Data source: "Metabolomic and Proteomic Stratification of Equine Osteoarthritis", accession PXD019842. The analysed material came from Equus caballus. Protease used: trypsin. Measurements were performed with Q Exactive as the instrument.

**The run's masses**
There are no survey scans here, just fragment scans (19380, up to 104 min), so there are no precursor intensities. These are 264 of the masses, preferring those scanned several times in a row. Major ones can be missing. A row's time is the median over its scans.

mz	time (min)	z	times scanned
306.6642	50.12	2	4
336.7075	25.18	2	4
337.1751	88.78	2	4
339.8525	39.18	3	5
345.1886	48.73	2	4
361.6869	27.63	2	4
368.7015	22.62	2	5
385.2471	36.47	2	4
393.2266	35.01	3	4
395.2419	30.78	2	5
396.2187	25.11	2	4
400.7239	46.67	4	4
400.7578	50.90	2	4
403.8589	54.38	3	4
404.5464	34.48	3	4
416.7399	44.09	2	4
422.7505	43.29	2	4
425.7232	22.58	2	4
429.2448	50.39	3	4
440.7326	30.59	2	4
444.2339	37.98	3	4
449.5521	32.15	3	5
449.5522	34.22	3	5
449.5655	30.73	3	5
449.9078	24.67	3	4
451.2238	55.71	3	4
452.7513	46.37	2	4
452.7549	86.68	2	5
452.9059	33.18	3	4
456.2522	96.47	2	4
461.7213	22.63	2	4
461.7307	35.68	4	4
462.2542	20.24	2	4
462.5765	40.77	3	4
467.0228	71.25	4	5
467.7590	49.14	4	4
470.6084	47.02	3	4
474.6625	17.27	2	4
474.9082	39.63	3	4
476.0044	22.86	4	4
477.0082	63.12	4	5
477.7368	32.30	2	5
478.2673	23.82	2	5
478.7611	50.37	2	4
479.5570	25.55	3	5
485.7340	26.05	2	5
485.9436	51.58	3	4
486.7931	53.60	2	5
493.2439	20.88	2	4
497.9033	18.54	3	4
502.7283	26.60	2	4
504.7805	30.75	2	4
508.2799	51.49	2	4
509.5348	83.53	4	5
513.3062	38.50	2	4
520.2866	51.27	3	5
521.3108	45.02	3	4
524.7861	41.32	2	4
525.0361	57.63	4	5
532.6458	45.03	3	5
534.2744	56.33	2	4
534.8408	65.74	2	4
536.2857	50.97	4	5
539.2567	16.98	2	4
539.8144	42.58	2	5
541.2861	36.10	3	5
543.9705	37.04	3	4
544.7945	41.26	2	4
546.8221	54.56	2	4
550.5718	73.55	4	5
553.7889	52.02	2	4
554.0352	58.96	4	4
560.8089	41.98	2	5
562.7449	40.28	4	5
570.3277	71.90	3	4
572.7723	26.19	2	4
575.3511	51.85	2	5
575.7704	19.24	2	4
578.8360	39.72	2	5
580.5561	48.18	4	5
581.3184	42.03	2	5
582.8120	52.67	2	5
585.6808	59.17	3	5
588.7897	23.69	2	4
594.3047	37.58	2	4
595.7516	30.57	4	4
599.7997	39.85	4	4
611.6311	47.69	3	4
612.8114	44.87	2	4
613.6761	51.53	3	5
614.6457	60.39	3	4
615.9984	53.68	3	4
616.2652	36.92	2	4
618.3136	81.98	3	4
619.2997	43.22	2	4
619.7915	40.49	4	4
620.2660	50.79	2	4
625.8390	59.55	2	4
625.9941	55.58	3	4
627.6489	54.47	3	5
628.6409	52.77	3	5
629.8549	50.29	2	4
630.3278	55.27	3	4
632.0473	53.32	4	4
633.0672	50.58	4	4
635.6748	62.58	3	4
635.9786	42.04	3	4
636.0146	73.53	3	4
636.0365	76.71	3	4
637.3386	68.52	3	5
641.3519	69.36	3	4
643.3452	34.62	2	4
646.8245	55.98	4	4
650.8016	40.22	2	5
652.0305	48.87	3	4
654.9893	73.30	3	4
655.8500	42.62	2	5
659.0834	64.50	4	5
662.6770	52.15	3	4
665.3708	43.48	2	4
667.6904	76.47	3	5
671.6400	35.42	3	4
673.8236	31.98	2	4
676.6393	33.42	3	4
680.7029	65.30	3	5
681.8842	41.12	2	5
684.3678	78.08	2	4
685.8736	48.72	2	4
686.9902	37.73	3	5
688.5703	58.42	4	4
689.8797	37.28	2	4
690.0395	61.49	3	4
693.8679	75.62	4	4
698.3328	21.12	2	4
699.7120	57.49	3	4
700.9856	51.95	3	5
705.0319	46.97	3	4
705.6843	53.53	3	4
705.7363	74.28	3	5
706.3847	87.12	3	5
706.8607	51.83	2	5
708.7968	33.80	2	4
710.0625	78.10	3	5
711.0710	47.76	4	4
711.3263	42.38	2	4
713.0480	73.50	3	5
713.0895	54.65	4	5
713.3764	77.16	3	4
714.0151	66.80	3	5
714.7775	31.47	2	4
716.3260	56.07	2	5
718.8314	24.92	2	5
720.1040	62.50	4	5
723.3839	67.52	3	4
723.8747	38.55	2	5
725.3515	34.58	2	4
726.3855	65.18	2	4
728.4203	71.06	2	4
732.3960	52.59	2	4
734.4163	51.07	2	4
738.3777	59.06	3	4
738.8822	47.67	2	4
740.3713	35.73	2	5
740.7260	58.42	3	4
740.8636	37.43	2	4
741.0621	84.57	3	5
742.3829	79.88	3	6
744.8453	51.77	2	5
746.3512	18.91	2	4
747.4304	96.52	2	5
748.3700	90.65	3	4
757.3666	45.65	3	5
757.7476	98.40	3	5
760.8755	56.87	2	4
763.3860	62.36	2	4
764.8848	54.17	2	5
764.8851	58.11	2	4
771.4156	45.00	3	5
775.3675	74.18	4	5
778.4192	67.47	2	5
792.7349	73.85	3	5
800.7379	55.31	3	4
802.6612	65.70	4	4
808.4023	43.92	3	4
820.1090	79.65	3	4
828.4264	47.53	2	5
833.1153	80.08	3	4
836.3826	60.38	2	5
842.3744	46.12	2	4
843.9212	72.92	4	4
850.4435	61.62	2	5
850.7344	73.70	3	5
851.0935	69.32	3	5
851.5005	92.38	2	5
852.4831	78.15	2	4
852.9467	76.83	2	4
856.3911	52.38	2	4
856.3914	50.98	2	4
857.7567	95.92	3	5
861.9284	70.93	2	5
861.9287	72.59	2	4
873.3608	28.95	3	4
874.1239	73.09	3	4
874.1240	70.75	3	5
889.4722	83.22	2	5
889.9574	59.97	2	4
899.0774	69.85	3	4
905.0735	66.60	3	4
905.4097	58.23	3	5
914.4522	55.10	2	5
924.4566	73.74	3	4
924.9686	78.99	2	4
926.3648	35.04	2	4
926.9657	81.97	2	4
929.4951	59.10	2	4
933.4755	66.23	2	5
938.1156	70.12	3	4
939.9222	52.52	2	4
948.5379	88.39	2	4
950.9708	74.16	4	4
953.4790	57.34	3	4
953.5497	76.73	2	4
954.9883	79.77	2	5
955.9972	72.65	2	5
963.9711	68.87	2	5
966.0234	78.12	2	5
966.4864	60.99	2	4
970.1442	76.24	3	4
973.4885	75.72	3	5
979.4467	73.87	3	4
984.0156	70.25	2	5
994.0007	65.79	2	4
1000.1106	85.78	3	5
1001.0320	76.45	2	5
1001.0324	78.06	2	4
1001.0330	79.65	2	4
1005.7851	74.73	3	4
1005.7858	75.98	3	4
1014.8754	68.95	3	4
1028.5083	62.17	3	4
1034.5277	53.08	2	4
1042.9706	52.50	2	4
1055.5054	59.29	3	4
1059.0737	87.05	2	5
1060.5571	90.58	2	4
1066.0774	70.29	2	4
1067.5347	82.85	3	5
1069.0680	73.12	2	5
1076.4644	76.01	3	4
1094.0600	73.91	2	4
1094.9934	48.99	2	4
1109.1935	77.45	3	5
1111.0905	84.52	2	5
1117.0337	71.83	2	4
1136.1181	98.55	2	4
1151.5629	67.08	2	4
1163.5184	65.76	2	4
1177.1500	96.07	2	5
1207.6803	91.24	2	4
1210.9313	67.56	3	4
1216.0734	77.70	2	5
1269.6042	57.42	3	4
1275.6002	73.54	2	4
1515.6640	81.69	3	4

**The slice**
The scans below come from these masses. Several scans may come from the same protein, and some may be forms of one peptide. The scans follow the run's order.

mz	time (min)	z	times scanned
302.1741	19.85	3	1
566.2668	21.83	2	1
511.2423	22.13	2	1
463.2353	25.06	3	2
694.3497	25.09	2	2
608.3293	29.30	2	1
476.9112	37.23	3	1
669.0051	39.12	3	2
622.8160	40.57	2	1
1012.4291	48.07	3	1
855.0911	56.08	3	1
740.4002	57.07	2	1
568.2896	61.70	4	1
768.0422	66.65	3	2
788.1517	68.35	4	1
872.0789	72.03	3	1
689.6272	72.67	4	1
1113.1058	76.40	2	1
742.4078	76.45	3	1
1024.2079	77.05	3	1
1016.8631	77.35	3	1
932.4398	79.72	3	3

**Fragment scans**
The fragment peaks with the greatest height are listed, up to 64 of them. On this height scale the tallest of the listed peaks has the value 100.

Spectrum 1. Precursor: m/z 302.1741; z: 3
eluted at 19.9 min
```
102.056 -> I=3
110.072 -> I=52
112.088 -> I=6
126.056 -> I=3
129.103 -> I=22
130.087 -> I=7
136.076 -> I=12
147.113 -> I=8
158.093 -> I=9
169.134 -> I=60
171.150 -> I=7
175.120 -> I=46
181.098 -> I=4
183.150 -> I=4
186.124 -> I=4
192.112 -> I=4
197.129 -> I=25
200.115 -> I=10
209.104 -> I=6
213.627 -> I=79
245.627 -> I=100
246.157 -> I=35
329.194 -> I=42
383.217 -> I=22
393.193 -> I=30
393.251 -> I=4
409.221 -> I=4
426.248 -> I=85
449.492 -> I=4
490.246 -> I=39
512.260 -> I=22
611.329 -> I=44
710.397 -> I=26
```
Peak labels: 102.056 [E immonium], 110.072 [H immonium], 112.088 [R-NH3 immonium], 158.093 [y1-NH3], 175.120 [y1], 192.112 [y3^2], 246.157 [y2], 383.217 [y3], 393.251 [b4], 512.260 [y4], 611.329 [y5], 710.397 [y6]
Putative IDs:
* PPVVEHAR, confident
Source protein: Aggrecan core protein (ACAN, F7C3C6)

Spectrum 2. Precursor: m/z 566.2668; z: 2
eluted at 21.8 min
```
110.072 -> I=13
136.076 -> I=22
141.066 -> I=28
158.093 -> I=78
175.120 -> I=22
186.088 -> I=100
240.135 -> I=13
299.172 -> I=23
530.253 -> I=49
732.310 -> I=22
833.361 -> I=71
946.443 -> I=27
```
Peak labels: 110.072 [H immonium], 158.093 [a2], 175.120 [y1], 186.088 [b2], 299.172 [b3], 530.253 [y4], 732.310 [y6], 833.361 [y7], 946.443 [y8]
Putative IDs:
* NAITSN(+0.98)HMSR, confident
Source protein: Complement factor H (CFH, F6ZQ77)

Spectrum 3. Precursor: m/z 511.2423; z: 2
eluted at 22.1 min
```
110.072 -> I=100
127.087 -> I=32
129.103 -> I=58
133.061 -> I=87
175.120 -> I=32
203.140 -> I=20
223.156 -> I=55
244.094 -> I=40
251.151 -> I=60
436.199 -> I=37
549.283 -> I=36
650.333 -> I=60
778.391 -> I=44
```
Peak labels: 175.120 [y1], 244.094 [b2], 436.199 [y3], 549.283 [y4], 650.333 [y5], 778.391 [y6]
Putative IDs:
* DQQTLC(+57.02)TR, confident
Source protein: Dickkopf-related protein 3 (DKK3, F6WE78)

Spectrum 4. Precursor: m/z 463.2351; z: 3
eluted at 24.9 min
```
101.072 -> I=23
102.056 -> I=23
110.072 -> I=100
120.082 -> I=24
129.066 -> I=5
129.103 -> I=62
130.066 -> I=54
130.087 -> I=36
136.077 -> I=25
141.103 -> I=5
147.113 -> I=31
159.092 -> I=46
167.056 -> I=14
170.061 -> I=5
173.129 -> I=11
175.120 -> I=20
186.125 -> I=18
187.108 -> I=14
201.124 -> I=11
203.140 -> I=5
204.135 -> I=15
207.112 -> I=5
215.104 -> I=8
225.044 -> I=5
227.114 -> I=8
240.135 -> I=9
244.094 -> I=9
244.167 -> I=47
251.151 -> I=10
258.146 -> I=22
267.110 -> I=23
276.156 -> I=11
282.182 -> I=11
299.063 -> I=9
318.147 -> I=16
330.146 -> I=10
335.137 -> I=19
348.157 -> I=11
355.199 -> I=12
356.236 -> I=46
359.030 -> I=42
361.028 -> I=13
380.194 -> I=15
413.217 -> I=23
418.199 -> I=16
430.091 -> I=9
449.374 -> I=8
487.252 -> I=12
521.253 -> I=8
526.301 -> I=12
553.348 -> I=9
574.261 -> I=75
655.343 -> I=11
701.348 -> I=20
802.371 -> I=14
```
Peak labels: 101.072 [Q immonium], 129.103 [y1-H2O], 130.087 [y1-NH3], 147.113 [y1], 227.114 [b2-NH3], 244.167 [y2], 355.199 [y3-NH3], 487.252 [y4], 574.261 [b6], 701.348 [y6], 802.371 [b8]
Putative IDs:
* SRASGDLDVDQPK, confident
Source protein: Latent-transforming growth factor beta-binding protein 1 (LTBP1, F6W6E8)

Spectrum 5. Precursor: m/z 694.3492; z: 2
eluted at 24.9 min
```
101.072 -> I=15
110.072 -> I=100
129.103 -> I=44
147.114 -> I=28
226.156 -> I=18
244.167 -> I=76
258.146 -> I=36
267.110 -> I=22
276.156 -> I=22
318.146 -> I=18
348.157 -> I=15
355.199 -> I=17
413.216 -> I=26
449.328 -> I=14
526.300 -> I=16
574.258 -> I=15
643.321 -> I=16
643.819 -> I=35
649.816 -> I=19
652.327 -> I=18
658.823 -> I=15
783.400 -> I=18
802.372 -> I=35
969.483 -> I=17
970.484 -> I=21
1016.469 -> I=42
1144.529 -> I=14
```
Same neutral mass as scan 4, at another charge and at about the same time. Recurring here: scan 4's b6, b8, y1 and y2.
Peak labels: 101.072 [Q immonium], 129.103 [y1-H2O], 147.114 [y1], 226.156 [y2-H2O], 244.167 [y2], 355.199 [y3-NH3], 574.258 [b6], 802.372 [b8], 1016.469 [b10], 1144.529 [b11]
Putative IDs:
* SRASGDLDVDQPK, probable
Source protein: Latent-transforming growth factor beta-binding protein 1 (LTBP1, F6W6E8)

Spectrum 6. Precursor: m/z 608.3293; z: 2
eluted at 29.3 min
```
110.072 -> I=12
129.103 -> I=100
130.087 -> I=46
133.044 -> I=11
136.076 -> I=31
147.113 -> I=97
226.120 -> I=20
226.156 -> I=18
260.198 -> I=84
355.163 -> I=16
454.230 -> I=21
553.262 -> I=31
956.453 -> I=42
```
Peak labels: 129.103 [y1-H2O], 130.087 [y1-NH3], 133.044 [C(cam) immonium], 147.113 [y1], 226.120 [internal-PQ], 226.156 [b2], 260.198 [y2], 355.163 [internal-PQE], 454.230 [internal-PQEV], 956.453 [b8]
Putative IDs:
* KPQEVC(+57.02)VDIK, probable
Source protein: Antimicrobial peptide NK-lysin (NKL, Q8HZQ3)

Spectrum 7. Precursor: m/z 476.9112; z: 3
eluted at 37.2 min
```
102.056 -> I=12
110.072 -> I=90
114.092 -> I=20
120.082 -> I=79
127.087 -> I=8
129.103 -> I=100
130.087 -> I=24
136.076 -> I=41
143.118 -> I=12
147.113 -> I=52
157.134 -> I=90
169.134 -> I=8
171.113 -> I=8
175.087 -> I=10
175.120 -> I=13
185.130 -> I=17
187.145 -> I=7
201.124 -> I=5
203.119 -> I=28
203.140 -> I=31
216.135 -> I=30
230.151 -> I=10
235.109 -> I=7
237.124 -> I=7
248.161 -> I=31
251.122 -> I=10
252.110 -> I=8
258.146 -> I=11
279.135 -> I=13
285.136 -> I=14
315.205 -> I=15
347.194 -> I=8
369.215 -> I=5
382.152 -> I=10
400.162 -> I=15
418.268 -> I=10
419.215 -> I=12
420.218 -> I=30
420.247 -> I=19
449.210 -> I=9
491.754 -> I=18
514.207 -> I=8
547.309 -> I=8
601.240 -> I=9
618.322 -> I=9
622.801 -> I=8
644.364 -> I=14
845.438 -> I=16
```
Peak labels: 102.056 [E immonium], 110.072 [H immonium], 120.082 [F immonium], 129.103 [y1-H2O], 130.087 [y1-NH3], 143.118 [internal-GI-CO], 147.113 [y1], 157.134 [a2], 171.113 [internal-GI], 185.130 [b2], 201.124 [y4-NH3^2], 230.151 [y2-H2O], 248.161 [y2], 252.110 [internal-HN], 285.136 [internal-FH], 400.162 [internal-DFH], 418.268 [y4], 491.754 [y9^2], 514.207 [internal-DFHN], 547.309 [y5], 622.801 [y11^2], 644.364 [y6], 845.438 [y8]
Putative IDs:
* ALDFHNSPEGITK, confident
Source protein: Collagen type XI alpha 1 chain (COL11A1, A0A5F5PZG0)

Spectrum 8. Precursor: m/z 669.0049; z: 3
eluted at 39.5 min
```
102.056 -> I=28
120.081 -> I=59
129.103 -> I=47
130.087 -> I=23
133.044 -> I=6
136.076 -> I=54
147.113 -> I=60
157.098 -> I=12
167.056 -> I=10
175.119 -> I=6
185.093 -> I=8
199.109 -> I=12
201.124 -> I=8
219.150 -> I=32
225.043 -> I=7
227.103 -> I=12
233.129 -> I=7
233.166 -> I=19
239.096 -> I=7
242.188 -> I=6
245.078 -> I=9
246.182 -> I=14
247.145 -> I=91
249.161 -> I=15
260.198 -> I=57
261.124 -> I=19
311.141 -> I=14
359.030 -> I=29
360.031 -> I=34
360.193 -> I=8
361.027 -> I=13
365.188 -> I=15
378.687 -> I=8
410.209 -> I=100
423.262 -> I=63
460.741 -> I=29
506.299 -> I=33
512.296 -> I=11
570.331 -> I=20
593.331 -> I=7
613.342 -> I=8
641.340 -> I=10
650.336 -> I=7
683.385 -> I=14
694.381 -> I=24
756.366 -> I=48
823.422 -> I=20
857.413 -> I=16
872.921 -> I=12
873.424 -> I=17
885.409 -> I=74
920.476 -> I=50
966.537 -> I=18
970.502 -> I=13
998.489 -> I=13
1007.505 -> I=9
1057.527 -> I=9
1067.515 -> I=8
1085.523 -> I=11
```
Peak labels: 102.056 [E immonium], 129.103 [y1-H2O], 130.087 [y1-NH3], 136.076 [Y immonium], 147.113 [y1], 246.182 [y2], 360.193 [internal-PYV], 378.687 [b7^2], 460.741 [y8^2], 506.299 [y4], 512.296 [b5], 593.331 [y5], 613.342 [a6], 641.340 [b6], 694.381 [y6], 756.366 [b7], 823.422 [y7], 857.413 [a8], 885.409 [b8], 920.476 [y8], 970.502 [a9], 998.489 [b9], 1007.505 [y9], 1057.527 [a10], 1067.515 [b10-H2O], 1085.523 [b10]
Putative IDs:
* LRGANEDELSPETSPYVK, confident
Source protein: Collagen alpha-2(XI) chain (COL11A2, A0A9L0SVZ6)

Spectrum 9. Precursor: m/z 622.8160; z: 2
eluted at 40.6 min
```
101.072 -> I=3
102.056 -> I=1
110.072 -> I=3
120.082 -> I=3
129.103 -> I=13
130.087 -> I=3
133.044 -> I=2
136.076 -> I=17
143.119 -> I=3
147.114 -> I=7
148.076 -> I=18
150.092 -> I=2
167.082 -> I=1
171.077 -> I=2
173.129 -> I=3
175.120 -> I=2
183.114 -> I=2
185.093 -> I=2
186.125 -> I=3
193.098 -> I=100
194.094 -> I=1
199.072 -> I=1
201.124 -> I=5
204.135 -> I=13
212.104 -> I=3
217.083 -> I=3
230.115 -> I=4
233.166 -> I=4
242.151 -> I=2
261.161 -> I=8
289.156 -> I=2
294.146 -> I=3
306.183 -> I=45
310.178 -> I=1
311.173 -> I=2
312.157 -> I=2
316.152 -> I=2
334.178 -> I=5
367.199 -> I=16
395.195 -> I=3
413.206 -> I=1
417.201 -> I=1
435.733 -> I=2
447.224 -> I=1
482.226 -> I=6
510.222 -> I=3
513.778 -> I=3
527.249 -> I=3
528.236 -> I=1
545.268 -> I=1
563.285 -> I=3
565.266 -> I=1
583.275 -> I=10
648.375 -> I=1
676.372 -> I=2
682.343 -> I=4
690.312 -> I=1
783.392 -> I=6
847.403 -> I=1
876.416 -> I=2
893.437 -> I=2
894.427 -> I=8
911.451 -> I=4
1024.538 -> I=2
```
Peak labels: 101.072 [Q immonium], 129.103 [y1-H2O], 130.087 [y1-NH3], 136.076 [Y immonium], 147.114 [y1], 173.129 [internal-TV-CO], 183.114 [internal-TV-H2O], 186.125 [y2-H2O], 193.098 [a1], 199.072 [internal-TD-H2O], 201.124 [internal-TV], 204.135 [y2], 212.104 [internal-QT-H2O], 217.083 [internal-TD], 230.115 [internal-QT], 242.151 [internal-LQ], 306.183 [a2], 316.152 [internal-VTD], 334.178 [b2], 367.199 [y3], 417.201 [internal-TVTD], 447.224 [y8-H2O^2], 482.226 [y4], 563.285 [b4], 565.266 [y5-H2O], 583.275 [y5], 682.343 [y6], 783.392 [y7], 893.437 [y8-H2O], 894.427 [y8-NH3], 911.451 [y8], 1024.538 [y9]
Putative IDs:
* (+57.02)-YLQTVTDYGK, probable
Source protein: Apolipoprotein A-II (APOA2, P83704)

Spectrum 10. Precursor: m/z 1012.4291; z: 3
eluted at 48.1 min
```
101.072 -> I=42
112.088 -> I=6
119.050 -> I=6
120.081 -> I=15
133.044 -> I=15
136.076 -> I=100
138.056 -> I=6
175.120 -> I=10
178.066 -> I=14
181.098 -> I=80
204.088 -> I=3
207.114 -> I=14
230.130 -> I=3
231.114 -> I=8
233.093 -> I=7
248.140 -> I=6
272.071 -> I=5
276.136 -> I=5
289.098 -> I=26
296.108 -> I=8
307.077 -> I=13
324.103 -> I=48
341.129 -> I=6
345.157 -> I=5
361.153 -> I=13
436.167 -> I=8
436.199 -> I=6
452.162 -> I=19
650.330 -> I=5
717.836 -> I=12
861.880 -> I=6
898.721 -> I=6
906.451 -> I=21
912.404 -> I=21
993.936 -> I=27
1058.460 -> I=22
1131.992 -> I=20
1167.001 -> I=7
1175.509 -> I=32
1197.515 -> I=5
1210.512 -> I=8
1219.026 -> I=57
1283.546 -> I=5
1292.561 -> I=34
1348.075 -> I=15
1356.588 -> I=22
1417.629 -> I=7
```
Against scan 3, the neutral mass is about 2013.80 Da heavier. The peaks in common include that scan's y1, y3 and y5.
Peak labels: 101.072 [Q immonium], 112.088 [R-NH3 immonium], 120.081 [F immonium], 133.044 [C(cam) immonium], 136.076 [Y immonium], 175.120 [y1], 248.140 [internal-QF-CO], 276.136 [internal-QF], 289.098 [internal-C(+57.02)Q], 296.108 [a2], 324.103 [b2], 436.167 [internal-C(+57.02)QF], 436.199 [y3], 452.162 [b3], 650.330 [y5], 717.836 [y11^2], 861.880 [y13^2], 906.451 [y7], 912.404 [y14^2], 993.936 [y15^2], 1058.460 [y16^2], 1131.992 [y17^2], 1167.001 [y18-NH3^2], 1175.509 [y18^2], 1210.512 [y19-NH3^2], 1219.026 [y19^2], 1283.546 [y20-H2O^2], 1292.561 [y20^2], 1348.075 [y21-NH3^2], 1356.588 [y21^2], 1417.629 [y11-NH3]
Putative IDs:
* YC(+57.02)QFSSFEYTC(+57.02)QPC(+57.02)RDQQTLC(+57.02)TR, confident
Source protein: Dickkopf-related protein 3 (DKK3, F6WE78)

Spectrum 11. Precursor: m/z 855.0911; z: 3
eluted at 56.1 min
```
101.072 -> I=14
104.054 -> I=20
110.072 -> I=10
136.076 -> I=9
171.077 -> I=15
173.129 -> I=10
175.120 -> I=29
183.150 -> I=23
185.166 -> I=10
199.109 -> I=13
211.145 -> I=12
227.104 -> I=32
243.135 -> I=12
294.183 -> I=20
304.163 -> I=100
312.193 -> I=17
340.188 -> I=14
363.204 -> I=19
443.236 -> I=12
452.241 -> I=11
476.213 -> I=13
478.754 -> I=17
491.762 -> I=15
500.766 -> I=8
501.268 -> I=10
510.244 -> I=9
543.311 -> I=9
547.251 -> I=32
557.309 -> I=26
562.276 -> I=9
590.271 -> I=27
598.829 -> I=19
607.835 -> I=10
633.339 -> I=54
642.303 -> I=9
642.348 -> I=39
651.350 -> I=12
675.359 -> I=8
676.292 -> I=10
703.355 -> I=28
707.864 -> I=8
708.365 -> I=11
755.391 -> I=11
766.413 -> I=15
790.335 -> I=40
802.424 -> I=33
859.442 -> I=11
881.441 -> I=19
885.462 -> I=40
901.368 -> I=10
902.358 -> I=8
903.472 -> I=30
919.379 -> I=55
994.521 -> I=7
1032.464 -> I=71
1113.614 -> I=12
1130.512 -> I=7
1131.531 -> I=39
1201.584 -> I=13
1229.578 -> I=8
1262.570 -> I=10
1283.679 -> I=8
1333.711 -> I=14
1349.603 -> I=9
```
Peak labels: 104.054 [M immonium], 110.072 [H immonium], 173.129 [a2], 175.120 [y1], 183.150 [internal-PL-CO], 199.109 [internal-TP], 211.145 [internal-PL], 243.135 [internal-IE], 294.183 [internal-TPL-H2O], 304.163 [y2], 312.193 [internal-TPL], 443.236 [b8-H2O^2], 452.241 [b8^2], 476.213 [y4], 491.762 [b9-H2O^2], 500.766 [b9^2], 501.268 [b9^2+i], 547.251 [y5], 557.309 [b10^2], 562.276 [a5], 590.271 [b5], 598.829 [b11-H2O^2], 607.835 [b11^2], 642.348 [b12-H2O^2], 651.350 [b12^2], 675.359 [a6], 676.292 [y6], 703.355 [b6], 707.864 [b13-H2O^2], 708.365 [b13-H2O^2+i], 790.335 [y7], 802.424 [b7], 885.462 [b8-H2O], 901.368 [y8-H2O], 902.358 [y8-NH3], 903.472 [b8], 919.379 [y8], 1032.464 [y9], 1113.614 [b10], 1131.531 [y10], 1262.570 [y11], 1283.679 [b12-H2O], 1349.603 [y12]
Putative IDs:
* SLDHHIVTPLTSMVIENEAGDER, confident
Source protein: Inter-alpha-trypsin inhibitor heavy chain 2 (ITIH2, F7DAF6)

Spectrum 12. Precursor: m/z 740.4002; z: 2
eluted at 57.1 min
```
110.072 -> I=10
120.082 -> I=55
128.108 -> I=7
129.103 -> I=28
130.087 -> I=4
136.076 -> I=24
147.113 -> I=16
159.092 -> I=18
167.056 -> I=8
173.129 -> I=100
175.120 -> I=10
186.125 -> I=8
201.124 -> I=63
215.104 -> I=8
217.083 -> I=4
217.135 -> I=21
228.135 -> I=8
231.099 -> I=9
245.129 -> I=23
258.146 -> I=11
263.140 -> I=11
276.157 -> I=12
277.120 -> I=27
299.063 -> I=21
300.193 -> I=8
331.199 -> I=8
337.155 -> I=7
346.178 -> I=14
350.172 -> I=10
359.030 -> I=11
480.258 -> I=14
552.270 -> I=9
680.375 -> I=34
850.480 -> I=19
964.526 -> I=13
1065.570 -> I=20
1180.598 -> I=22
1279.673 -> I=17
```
Peak labels: 120.082 [F immonium], 173.129 [a2], 175.120 [y1], 201.124 [b2], 215.104 [internal-VD], 217.083 [internal-DT], 300.193 [b3], 480.258 [y4], 680.375 [y6], 850.480 [y8], 964.526 [y9], 1065.570 [y10], 1180.598 [y11], 1279.673 [y12]
Putative IDs:
* SIVDTNGITVFGTR, confident
Source protein: Collagen type XI alpha 1 chain (COL11A1, A0A5F5PZG0)

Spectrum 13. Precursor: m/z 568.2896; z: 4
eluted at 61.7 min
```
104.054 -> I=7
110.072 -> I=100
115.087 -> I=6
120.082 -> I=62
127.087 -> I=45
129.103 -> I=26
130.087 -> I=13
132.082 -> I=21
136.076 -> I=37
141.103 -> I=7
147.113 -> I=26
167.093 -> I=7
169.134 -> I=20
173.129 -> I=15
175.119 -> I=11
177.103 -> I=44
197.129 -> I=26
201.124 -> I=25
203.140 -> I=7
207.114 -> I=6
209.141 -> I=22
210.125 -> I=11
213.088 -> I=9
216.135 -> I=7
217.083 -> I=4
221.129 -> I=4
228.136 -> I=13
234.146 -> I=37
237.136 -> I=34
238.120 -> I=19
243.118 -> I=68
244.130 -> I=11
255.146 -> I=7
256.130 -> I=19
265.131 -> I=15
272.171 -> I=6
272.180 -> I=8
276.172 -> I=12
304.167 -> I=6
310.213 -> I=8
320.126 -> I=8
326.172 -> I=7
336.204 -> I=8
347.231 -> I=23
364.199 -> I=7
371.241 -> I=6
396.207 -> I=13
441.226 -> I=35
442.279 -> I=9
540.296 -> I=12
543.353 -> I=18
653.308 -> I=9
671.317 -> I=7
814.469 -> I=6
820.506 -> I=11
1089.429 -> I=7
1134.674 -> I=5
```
Peak labels: 110.072 [H immonium], 120.082 [F immonium], 129.103 [y1-H2O], 130.087 [y1-NH3], 147.113 [y1], 169.134 [internal-VP-CO], 173.129 [internal-IS-CO], 177.103 [a1], 197.129 [internal-VP], 201.124 [internal-IS], 209.141 [internal-VH-CO], 213.088 [internal-PD], 216.135 [y2-H2O], 217.083 [internal-DT], 234.146 [y2], 237.136 [internal-VH], 272.180 [y5^2], 276.172 [a2], 304.167 [b2], 310.213 [internal-PVI], 320.126 [internal-FDG], 336.204 [internal-VHV], 347.231 [y3], 441.226 [b3], 540.296 [b4], 543.353 [y5], 814.469 [y8]
Putative IDs:
* (+57.02)-FVHVPDTFDGHFDGVPVISK, possible
Source protein: Inter-alpha-trypsin inhibitor heavy chain 2 (ITIH2, F7DAF6), if the peptide is right

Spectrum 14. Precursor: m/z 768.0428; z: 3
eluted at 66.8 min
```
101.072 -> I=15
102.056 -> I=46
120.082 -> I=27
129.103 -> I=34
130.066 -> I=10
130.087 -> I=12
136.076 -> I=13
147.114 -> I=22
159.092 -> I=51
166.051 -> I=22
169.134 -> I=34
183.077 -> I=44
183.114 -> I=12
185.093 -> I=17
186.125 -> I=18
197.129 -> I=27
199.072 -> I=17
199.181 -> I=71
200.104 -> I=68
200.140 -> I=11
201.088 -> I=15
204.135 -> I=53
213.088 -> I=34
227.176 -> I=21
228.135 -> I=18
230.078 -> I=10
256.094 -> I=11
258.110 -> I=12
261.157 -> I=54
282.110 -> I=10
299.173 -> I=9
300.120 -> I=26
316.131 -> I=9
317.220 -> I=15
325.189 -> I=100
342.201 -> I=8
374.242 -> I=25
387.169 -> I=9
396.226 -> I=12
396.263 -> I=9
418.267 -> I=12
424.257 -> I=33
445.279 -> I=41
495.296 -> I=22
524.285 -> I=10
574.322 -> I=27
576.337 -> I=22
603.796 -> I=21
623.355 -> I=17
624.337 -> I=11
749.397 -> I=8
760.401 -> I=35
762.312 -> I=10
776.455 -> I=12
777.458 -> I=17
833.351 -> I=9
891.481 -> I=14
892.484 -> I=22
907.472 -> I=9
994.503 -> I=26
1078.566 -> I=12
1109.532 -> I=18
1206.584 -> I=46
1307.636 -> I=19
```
Peak labels: 101.072 [Q immonium], 102.056 [E immonium], 120.082 [F immonium], 129.103 [y1-H2O], 130.087 [y1-NH3], 147.114 [y1], 159.092 [W immonium], 169.134 [internal-PV-CO], 183.077 [b2-NH3], 185.093 [internal-PD-CO], 186.125 [y2-H2O], 197.129 [internal-PV], 200.104 [b2], 200.140 [internal-VQ-CO], 201.088 [internal-AE], 204.135 [y2], 213.088 [internal-PD], 228.135 [internal-VQ], 258.110 [internal-AEG], 261.157 [y3], 282.110 [internal-PDS-H2O], 299.173 [internal-QVA], 300.120 [internal-PDS], 316.131 [internal-WE], 325.189 [internal-QPV], 374.242 [y4], 387.169 [internal-WEA], 396.226 [b4], 424.257 [internal-PVQV], 445.279 [y5], 495.296 [internal-PVQVA], 524.285 [b5], 574.322 [y6], 603.796 [y11^2], 623.355 [b6], 624.337 [internal-PVQVAE], 760.401 [y7], 762.312 [internal-PDSFWE], 907.472 [y8], 994.503 [y9], 1109.532 [y10], 1206.584 [y11]
Putative IDs:
* AQPVQVAEGSEPDSFWEALGGK, confident
Source protein: Gelsolin (GSN, Q28372)
Another precursor seems to contribute: LLDNWDSLGTTLGK (2+), giving 227.176 [b2], 317.220 [y3], 342.201 [b3], 418.267 [y4], 576.337 [y6], 776.455 [y8], 891.481 [y9]

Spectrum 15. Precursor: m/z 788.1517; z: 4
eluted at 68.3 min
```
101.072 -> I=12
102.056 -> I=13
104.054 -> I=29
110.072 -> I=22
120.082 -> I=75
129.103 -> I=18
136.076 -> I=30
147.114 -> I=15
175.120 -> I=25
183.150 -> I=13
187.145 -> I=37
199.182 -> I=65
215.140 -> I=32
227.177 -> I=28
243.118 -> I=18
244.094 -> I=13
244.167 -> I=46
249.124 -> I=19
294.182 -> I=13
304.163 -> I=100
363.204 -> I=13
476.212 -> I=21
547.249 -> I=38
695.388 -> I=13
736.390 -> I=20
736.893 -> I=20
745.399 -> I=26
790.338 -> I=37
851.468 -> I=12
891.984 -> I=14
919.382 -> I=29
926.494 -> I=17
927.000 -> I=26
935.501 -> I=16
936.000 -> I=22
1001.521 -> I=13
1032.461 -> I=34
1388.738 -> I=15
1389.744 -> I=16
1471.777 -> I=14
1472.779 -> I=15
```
Compared with scan 11, this peptide measures about 586.33 Da heavier. Shared peaks include scan 11's y1, y2, y4, y5, y7, y8 and y9. Moved by the same mass, divided by the ion's charge: scan 11's b7 to 1388.738 (b12 here), b8^2 to 745.399 (b13^2 here).
Peak labels: 101.072 [Q immonium], 102.056 [E immonium], 104.054 [M immonium], 110.072 [H immonium], 175.120 [y1], 187.145 [a2], 199.182 [internal-IL-CO], 215.140 [b2], 227.177 [internal-IL], 244.094 [internal-EN], 304.163 [y2], 476.212 [y4], 547.249 [y5], 736.390 [b13-H2O^2], 736.893 [b13-H2O^2+i], 745.399 [b13^2], 790.338 [y7], 891.984 [b16-H2O^2], 919.382 [y8], 935.501 [b17-H2O^2], 936.000 [b17-NH3^2], 1001.521 [b18-NH3^2], 1032.461 [y9], 1388.738 [b12], 1389.744 [b12+i], 1471.777 [b13-H2O], 1472.779 [b13-H2O+i]
Putative IDs:
* TILQMSLDHHIVTPLTSMVIENEAGDER, probable
Source protein: Inter-alpha-trypsin inhibitor heavy chain 2 (ITIH2, F7DAF6)

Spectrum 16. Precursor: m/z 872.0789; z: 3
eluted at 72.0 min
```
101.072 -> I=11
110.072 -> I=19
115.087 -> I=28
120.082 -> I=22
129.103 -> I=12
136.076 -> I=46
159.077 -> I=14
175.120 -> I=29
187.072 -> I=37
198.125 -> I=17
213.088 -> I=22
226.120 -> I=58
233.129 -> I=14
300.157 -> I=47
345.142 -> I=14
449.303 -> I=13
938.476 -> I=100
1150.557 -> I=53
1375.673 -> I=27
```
Peak labels: 101.072 [Q immonium], 120.082 [F immonium], 136.076 [Y immonium], 159.077 [a2], 175.120 [y1], 187.072 [b2], 198.125 [internal-PQ-CO], 213.088 [internal-PD], 226.120 [internal-PQ], 300.157 [b3], 345.142 [internal-SEQ], 938.476 [y7], 1150.557 [y9], 1375.673 [y11]
Putative IDs:
* DALVDFSEQYAPQPDPYFIQDR, probable
Source protein: Latent-transforming growth factor beta-binding protein 1 (LTBP1, F6W6E8)

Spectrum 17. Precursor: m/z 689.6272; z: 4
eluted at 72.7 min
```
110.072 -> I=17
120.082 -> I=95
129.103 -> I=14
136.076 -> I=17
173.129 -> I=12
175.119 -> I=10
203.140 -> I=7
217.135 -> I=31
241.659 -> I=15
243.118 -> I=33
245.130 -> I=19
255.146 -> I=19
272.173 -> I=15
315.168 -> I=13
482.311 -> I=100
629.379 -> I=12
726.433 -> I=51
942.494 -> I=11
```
Peak labels: 110.072 [H immonium], 120.082 [F immonium], 173.129 [a2], 175.119 [y1], 217.135 [internal-FP-CO], 241.659 [y4^2], 245.130 [internal-FP], 255.146 [y2-NH3], 272.173 [y2], 315.168 [b3], 482.311 [y4], 629.379 [y5], 726.433 [y6]
Putative IDs:
* LSNLLQLHLQHNNLDEFPFPLPR, probable
Source protein: Osteomodulin (OMD, F6ZRQ3)

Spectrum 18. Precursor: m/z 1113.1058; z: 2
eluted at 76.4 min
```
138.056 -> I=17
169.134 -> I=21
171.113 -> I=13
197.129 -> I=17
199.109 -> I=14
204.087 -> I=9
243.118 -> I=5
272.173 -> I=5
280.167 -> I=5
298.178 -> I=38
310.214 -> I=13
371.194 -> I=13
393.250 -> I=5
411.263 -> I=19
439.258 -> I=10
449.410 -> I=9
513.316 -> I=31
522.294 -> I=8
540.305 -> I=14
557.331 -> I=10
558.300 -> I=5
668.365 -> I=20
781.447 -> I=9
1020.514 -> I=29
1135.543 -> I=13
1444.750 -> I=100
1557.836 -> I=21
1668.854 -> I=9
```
Peak labels: 169.134 [internal-PV-CO], 171.113 [a2], 197.129 [internal-PV], 199.109 [b2], 272.173 [y2], 280.167 [b3-H2O], 298.178 [b3], 310.214 [internal-PVL], 371.194 [internal-LEQ], 393.250 [b4-H2O], 411.263 [b4], 439.258 [internal-PVLE], 513.316 [y5], 522.294 [b5-H2O], 540.305 [b5], 668.365 [b6], 781.447 [b7], 1020.514 [y10], 1135.543 [y11], 1444.750 [y14], 1557.836 [y15], 1668.854 [y16-NH3]
Putative IDs:
* TPVLEQLPVLDASFSDLGAPR, confident
Source protein: Collagen alpha-2(XI) chain (COL11A2, A0A9L0SVZ6)

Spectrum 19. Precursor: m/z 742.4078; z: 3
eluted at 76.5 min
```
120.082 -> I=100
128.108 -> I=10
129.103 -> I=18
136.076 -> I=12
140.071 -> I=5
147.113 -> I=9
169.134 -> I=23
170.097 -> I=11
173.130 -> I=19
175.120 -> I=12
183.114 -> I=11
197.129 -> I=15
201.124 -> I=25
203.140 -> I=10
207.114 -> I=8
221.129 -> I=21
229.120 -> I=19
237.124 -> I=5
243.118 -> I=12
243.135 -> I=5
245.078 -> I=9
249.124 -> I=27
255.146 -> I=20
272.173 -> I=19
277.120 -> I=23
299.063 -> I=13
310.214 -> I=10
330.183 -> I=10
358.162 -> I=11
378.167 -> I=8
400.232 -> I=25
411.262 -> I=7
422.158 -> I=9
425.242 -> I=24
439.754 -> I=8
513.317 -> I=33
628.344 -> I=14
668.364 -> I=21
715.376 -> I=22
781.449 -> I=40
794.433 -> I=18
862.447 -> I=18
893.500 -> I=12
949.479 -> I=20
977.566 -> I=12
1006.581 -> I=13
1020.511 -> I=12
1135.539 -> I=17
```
The same neutral mass as scan 18, at another charge and at about the same time. Shared peaks include scan 18's b4, b6, b7, y2, y5, y10 and y11.
Peak labels: 120.082 [F immonium], 169.134 [internal-PV-CO], 175.120 [y1], 197.129 [internal-PV], 201.124 [internal-LD-CO], 229.120 [internal-LD], 243.135 [internal-LE], 255.146 [y2-NH3], 272.173 [y2], 310.214 [internal-PVL], 400.232 [y4], 411.262 [b4], 425.242 [internal-PVLD], 513.317 [y5], 628.344 [y6], 668.364 [b6], 715.376 [y7], 781.449 [b7], 862.447 [y8], 949.479 [y9], 977.566 [b9], 1020.511 [y10], 1135.539 [y11]
Putative IDs:
* TPVLEQLPVLDASFSDLGAPR, probable
Source protein: Collagen alpha-2(XI) chain (COL11A2, A0A9L0SVZ6)

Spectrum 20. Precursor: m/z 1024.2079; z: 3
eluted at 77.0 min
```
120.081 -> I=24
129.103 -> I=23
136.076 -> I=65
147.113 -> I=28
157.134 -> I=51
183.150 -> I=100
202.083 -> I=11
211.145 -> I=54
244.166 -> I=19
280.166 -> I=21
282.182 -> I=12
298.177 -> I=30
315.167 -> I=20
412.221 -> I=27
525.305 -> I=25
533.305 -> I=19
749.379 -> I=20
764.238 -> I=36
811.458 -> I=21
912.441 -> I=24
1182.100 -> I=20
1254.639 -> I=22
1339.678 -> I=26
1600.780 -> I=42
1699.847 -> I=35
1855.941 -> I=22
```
Peak labels: 129.103 [y1-H2O], 136.076 [Y immonium], 147.113 [y1], 157.134 [a2], 183.150 [internal-LP-CO], 202.083 [internal-SN], 211.145 [internal-LP], 280.166 [internal-PLS-H2O], 282.182 [b3], 298.177 [internal-PLS], 315.167 [internal-LSN], 412.221 [internal-PLSN], 525.305 [internal-PLSNL], 533.305 [y4], 749.379 [y6], 912.441 [y7], 1254.639 [y10], 1600.780 [y14], 1699.847 [y15], 1855.941 [y17]
Putative IDs:
* ALPLSNLYETLGVVGSTTTQLYTDRTEK, probable
Source protein: Transforming growth factor-beta-induced protein ig-h3 (TGFBI, F6UMQ4)

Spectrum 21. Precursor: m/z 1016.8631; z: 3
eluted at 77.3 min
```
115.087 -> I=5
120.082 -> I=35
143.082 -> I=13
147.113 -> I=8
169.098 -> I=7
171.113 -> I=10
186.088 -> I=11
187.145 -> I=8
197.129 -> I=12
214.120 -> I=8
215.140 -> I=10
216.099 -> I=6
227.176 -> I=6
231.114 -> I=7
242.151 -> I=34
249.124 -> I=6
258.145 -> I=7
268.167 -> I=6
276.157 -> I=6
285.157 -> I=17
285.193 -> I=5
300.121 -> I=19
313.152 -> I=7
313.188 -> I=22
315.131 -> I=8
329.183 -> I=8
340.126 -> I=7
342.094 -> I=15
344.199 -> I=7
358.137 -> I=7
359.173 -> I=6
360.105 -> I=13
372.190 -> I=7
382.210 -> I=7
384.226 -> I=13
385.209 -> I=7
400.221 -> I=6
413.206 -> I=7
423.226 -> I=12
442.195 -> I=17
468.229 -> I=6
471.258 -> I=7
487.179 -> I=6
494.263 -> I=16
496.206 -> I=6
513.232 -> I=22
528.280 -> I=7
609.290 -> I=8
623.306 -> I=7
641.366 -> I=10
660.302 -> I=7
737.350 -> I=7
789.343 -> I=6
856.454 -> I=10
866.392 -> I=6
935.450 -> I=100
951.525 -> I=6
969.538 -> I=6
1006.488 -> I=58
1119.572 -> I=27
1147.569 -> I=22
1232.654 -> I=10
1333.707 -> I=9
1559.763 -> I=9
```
Peak labels: 115.087 [a2], 120.082 [F immonium], 143.082 [b2], 147.113 [y1], 169.098 [internal-AP], 171.113 [internal-AV], 186.088 [internal-GQ], 187.145 [internal-TL-CO], 197.129 [internal-TL-H2O], 215.140 [internal-TL], 216.099 [internal-NT], 227.176 [internal-LL], 231.114 [internal-FT-H2O], 242.151 [b3], 249.124 [internal-FT], 258.145 [y2-H2O], 276.157 [y2], 285.157 [internal-GLN], 285.193 [a4], 313.152 [internal-PTN], 313.188 [b4], 315.131 [internal-NEA], 329.183 [internal-LNT], 358.137 [internal-GDGQ], 372.190 [internal-SGLN], 384.226 [b5], 423.226 [y3], 442.195 [internal-PTNE], 468.229 [y8^2], 471.258 [b6], 494.263 [y4], 513.232 [internal-PTNEA], 528.280 [b7], 623.306 [y5], 641.366 [b8], 660.302 [internal-PTNEAF], 737.350 [y6], 856.454 [b10], 935.450 [y8], 951.525 [b11-H2O], 969.538 [b11], 1006.488 [y9], 1119.572 [y10], 1232.654 [y11], 1333.707 [y12]
Putative IDs:
* AAVAASGLNTLLEGDGQFTLLAPTNEAFEK, confident
Source protein: Transforming growth factor-beta-induced protein ig-h3 (TGFBI, F6UMQ4)
Another precursor seems to contribute: EDDLPSDLPALAADFAEDK (2+), giving 360.105 [b3], 609.290 [y5], 866.392 [y8], 1147.569 [y11], 1559.763 [y15]

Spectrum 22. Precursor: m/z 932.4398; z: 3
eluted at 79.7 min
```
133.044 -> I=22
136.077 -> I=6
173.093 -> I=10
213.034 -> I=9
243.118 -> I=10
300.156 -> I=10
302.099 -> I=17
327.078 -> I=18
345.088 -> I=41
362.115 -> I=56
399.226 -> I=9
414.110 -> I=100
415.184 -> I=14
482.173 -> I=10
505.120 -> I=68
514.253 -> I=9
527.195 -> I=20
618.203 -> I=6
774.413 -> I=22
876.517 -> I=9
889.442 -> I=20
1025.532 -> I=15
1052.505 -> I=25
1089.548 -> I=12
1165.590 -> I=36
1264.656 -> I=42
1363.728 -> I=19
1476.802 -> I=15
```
Peak labels: 133.044 [a1], 136.077 [Y immonium], 173.093 [internal-TA], 300.156 [internal-GEL], 302.099 [internal-DGE], 327.078 [b3-H2O], 345.088 [b3], 399.226 [internal-GELV], 415.184 [internal-DGEL], 505.120 [b4], 618.203 [b5], 774.413 [y6], 889.442 [y7], 1052.505 [y8], 1089.548 [y19^2], 1165.590 [y9], 1264.656 [y10], 1363.728 [y11], 1476.802 [y12]
Putative IDs:
* C(+57.02)SN(-17.03)C(+57.02)LETAVDGELVVLYDVNREEK, unlikely
Source protein: Inter-alpha-trypsin inhibitor heavy chain 2 (ITIH2, F7DAF6), if the peptide is right

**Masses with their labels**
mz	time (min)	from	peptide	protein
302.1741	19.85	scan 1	PPVVEHAR	ACAN
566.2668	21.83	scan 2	NAITSN(+0.98)HMSR	CFH
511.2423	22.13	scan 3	DQQTLC(+57.02)TR	DKK3
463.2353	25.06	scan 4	SRASGDLDVDQPK	LTBP1
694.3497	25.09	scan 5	SRASGDLDVDQPK	LTBP1
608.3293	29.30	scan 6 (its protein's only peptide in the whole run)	KPQEVC(+57.02)VDIK	NKL (rests on one peptide)
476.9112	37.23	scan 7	ALDFHNSPEGITK	COL11A1
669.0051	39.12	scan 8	LRGANEDELSPETSPYVK	COL11A2
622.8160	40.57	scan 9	(+57.02)-YLQTVTDYGK	APOA2
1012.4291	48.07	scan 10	YC(+57.02)QFSSFEYTC(+57.02)QPC(+57.02)RDQQTLC(+57.02)TR	DKK3
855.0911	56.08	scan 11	SLDHHIVTPLTSMVIENEAGDER	ITIH2
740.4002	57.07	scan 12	SIVDTNGITVFGTR	COL11A1
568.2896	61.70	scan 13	(+57.02)-FVHVPDTFDGHFDGVPVISK (only a guess)	ITIH2, if the peptide is right
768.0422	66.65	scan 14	AQPVQVAEGSEPDSFWEALGGK	GSN
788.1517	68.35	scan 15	TILQMSLDHHIVTPLTSMVIENEAGDER	ITIH2
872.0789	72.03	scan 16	DALVDFSEQYAPQPDPYFIQDR	LTBP1
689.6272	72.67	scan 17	LSNLLQLHLQHNNLDEFPFPLPR	OMD
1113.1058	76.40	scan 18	TPVLEQLPVLDASFSDLGAPR	COL11A2
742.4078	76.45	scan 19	TPVLEQLPVLDASFSDLGAPR	COL11A2
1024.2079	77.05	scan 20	ALPLSNLYETLGVVGSTTTQLYTDRTEK	TGFBI
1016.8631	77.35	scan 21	AAVAASGLNTLLEGDGQFTLLAPTNEAFEK	TGFBI
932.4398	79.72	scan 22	C(+57.02)SN(-17.03)C(+57.02)LETAVDGELVVLYDVNREEK (only a guess)	ITIH2, if the peptide is right

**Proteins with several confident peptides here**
- Scans 3 and 10: 2 peptides of Dickkopf-related protein 3 (DKK3, F6WE78). These scans cover residues 276-298 of its 467 residues.
- Scans 4, 5 and 16: 2 peptides of Latent-transforming growth factor beta-binding protein 1 (LTBP1, F6W6E8). These scans cover residues 1325-1337 and 1585-1606 of its 1715 residues.
- Scans 7 and 12: 2 peptides of Collagen type XI alpha 1 chain (COL11A1, A0A5F5PZG0). These scans cover residues 44-56 and 196-209 of its 1818 residues.
- Scans 8, 18 and 19: 2 peptides of Collagen alpha-2(XI) chain (COL11A2, A0A9L0SVZ6). These scans cover residues 1724-1741 and 1760-1780 of its 1794 residues.
- Scans 11 and 15: 2 peptides of Inter-alpha-trypsin inhibitor heavy chain 2 (ITIH2, F7DAF6). These scans cover residues 611-638 of its 946 residues. Scans 13 and 22 may belong here too.
- Scans 20 and 21: 2 peptides of Transforming growth factor-beta-induced protein ig-h3 (TGFBI, F6UMQ4). These scans cover residues 100-127 and 258-287 of its 734 residues.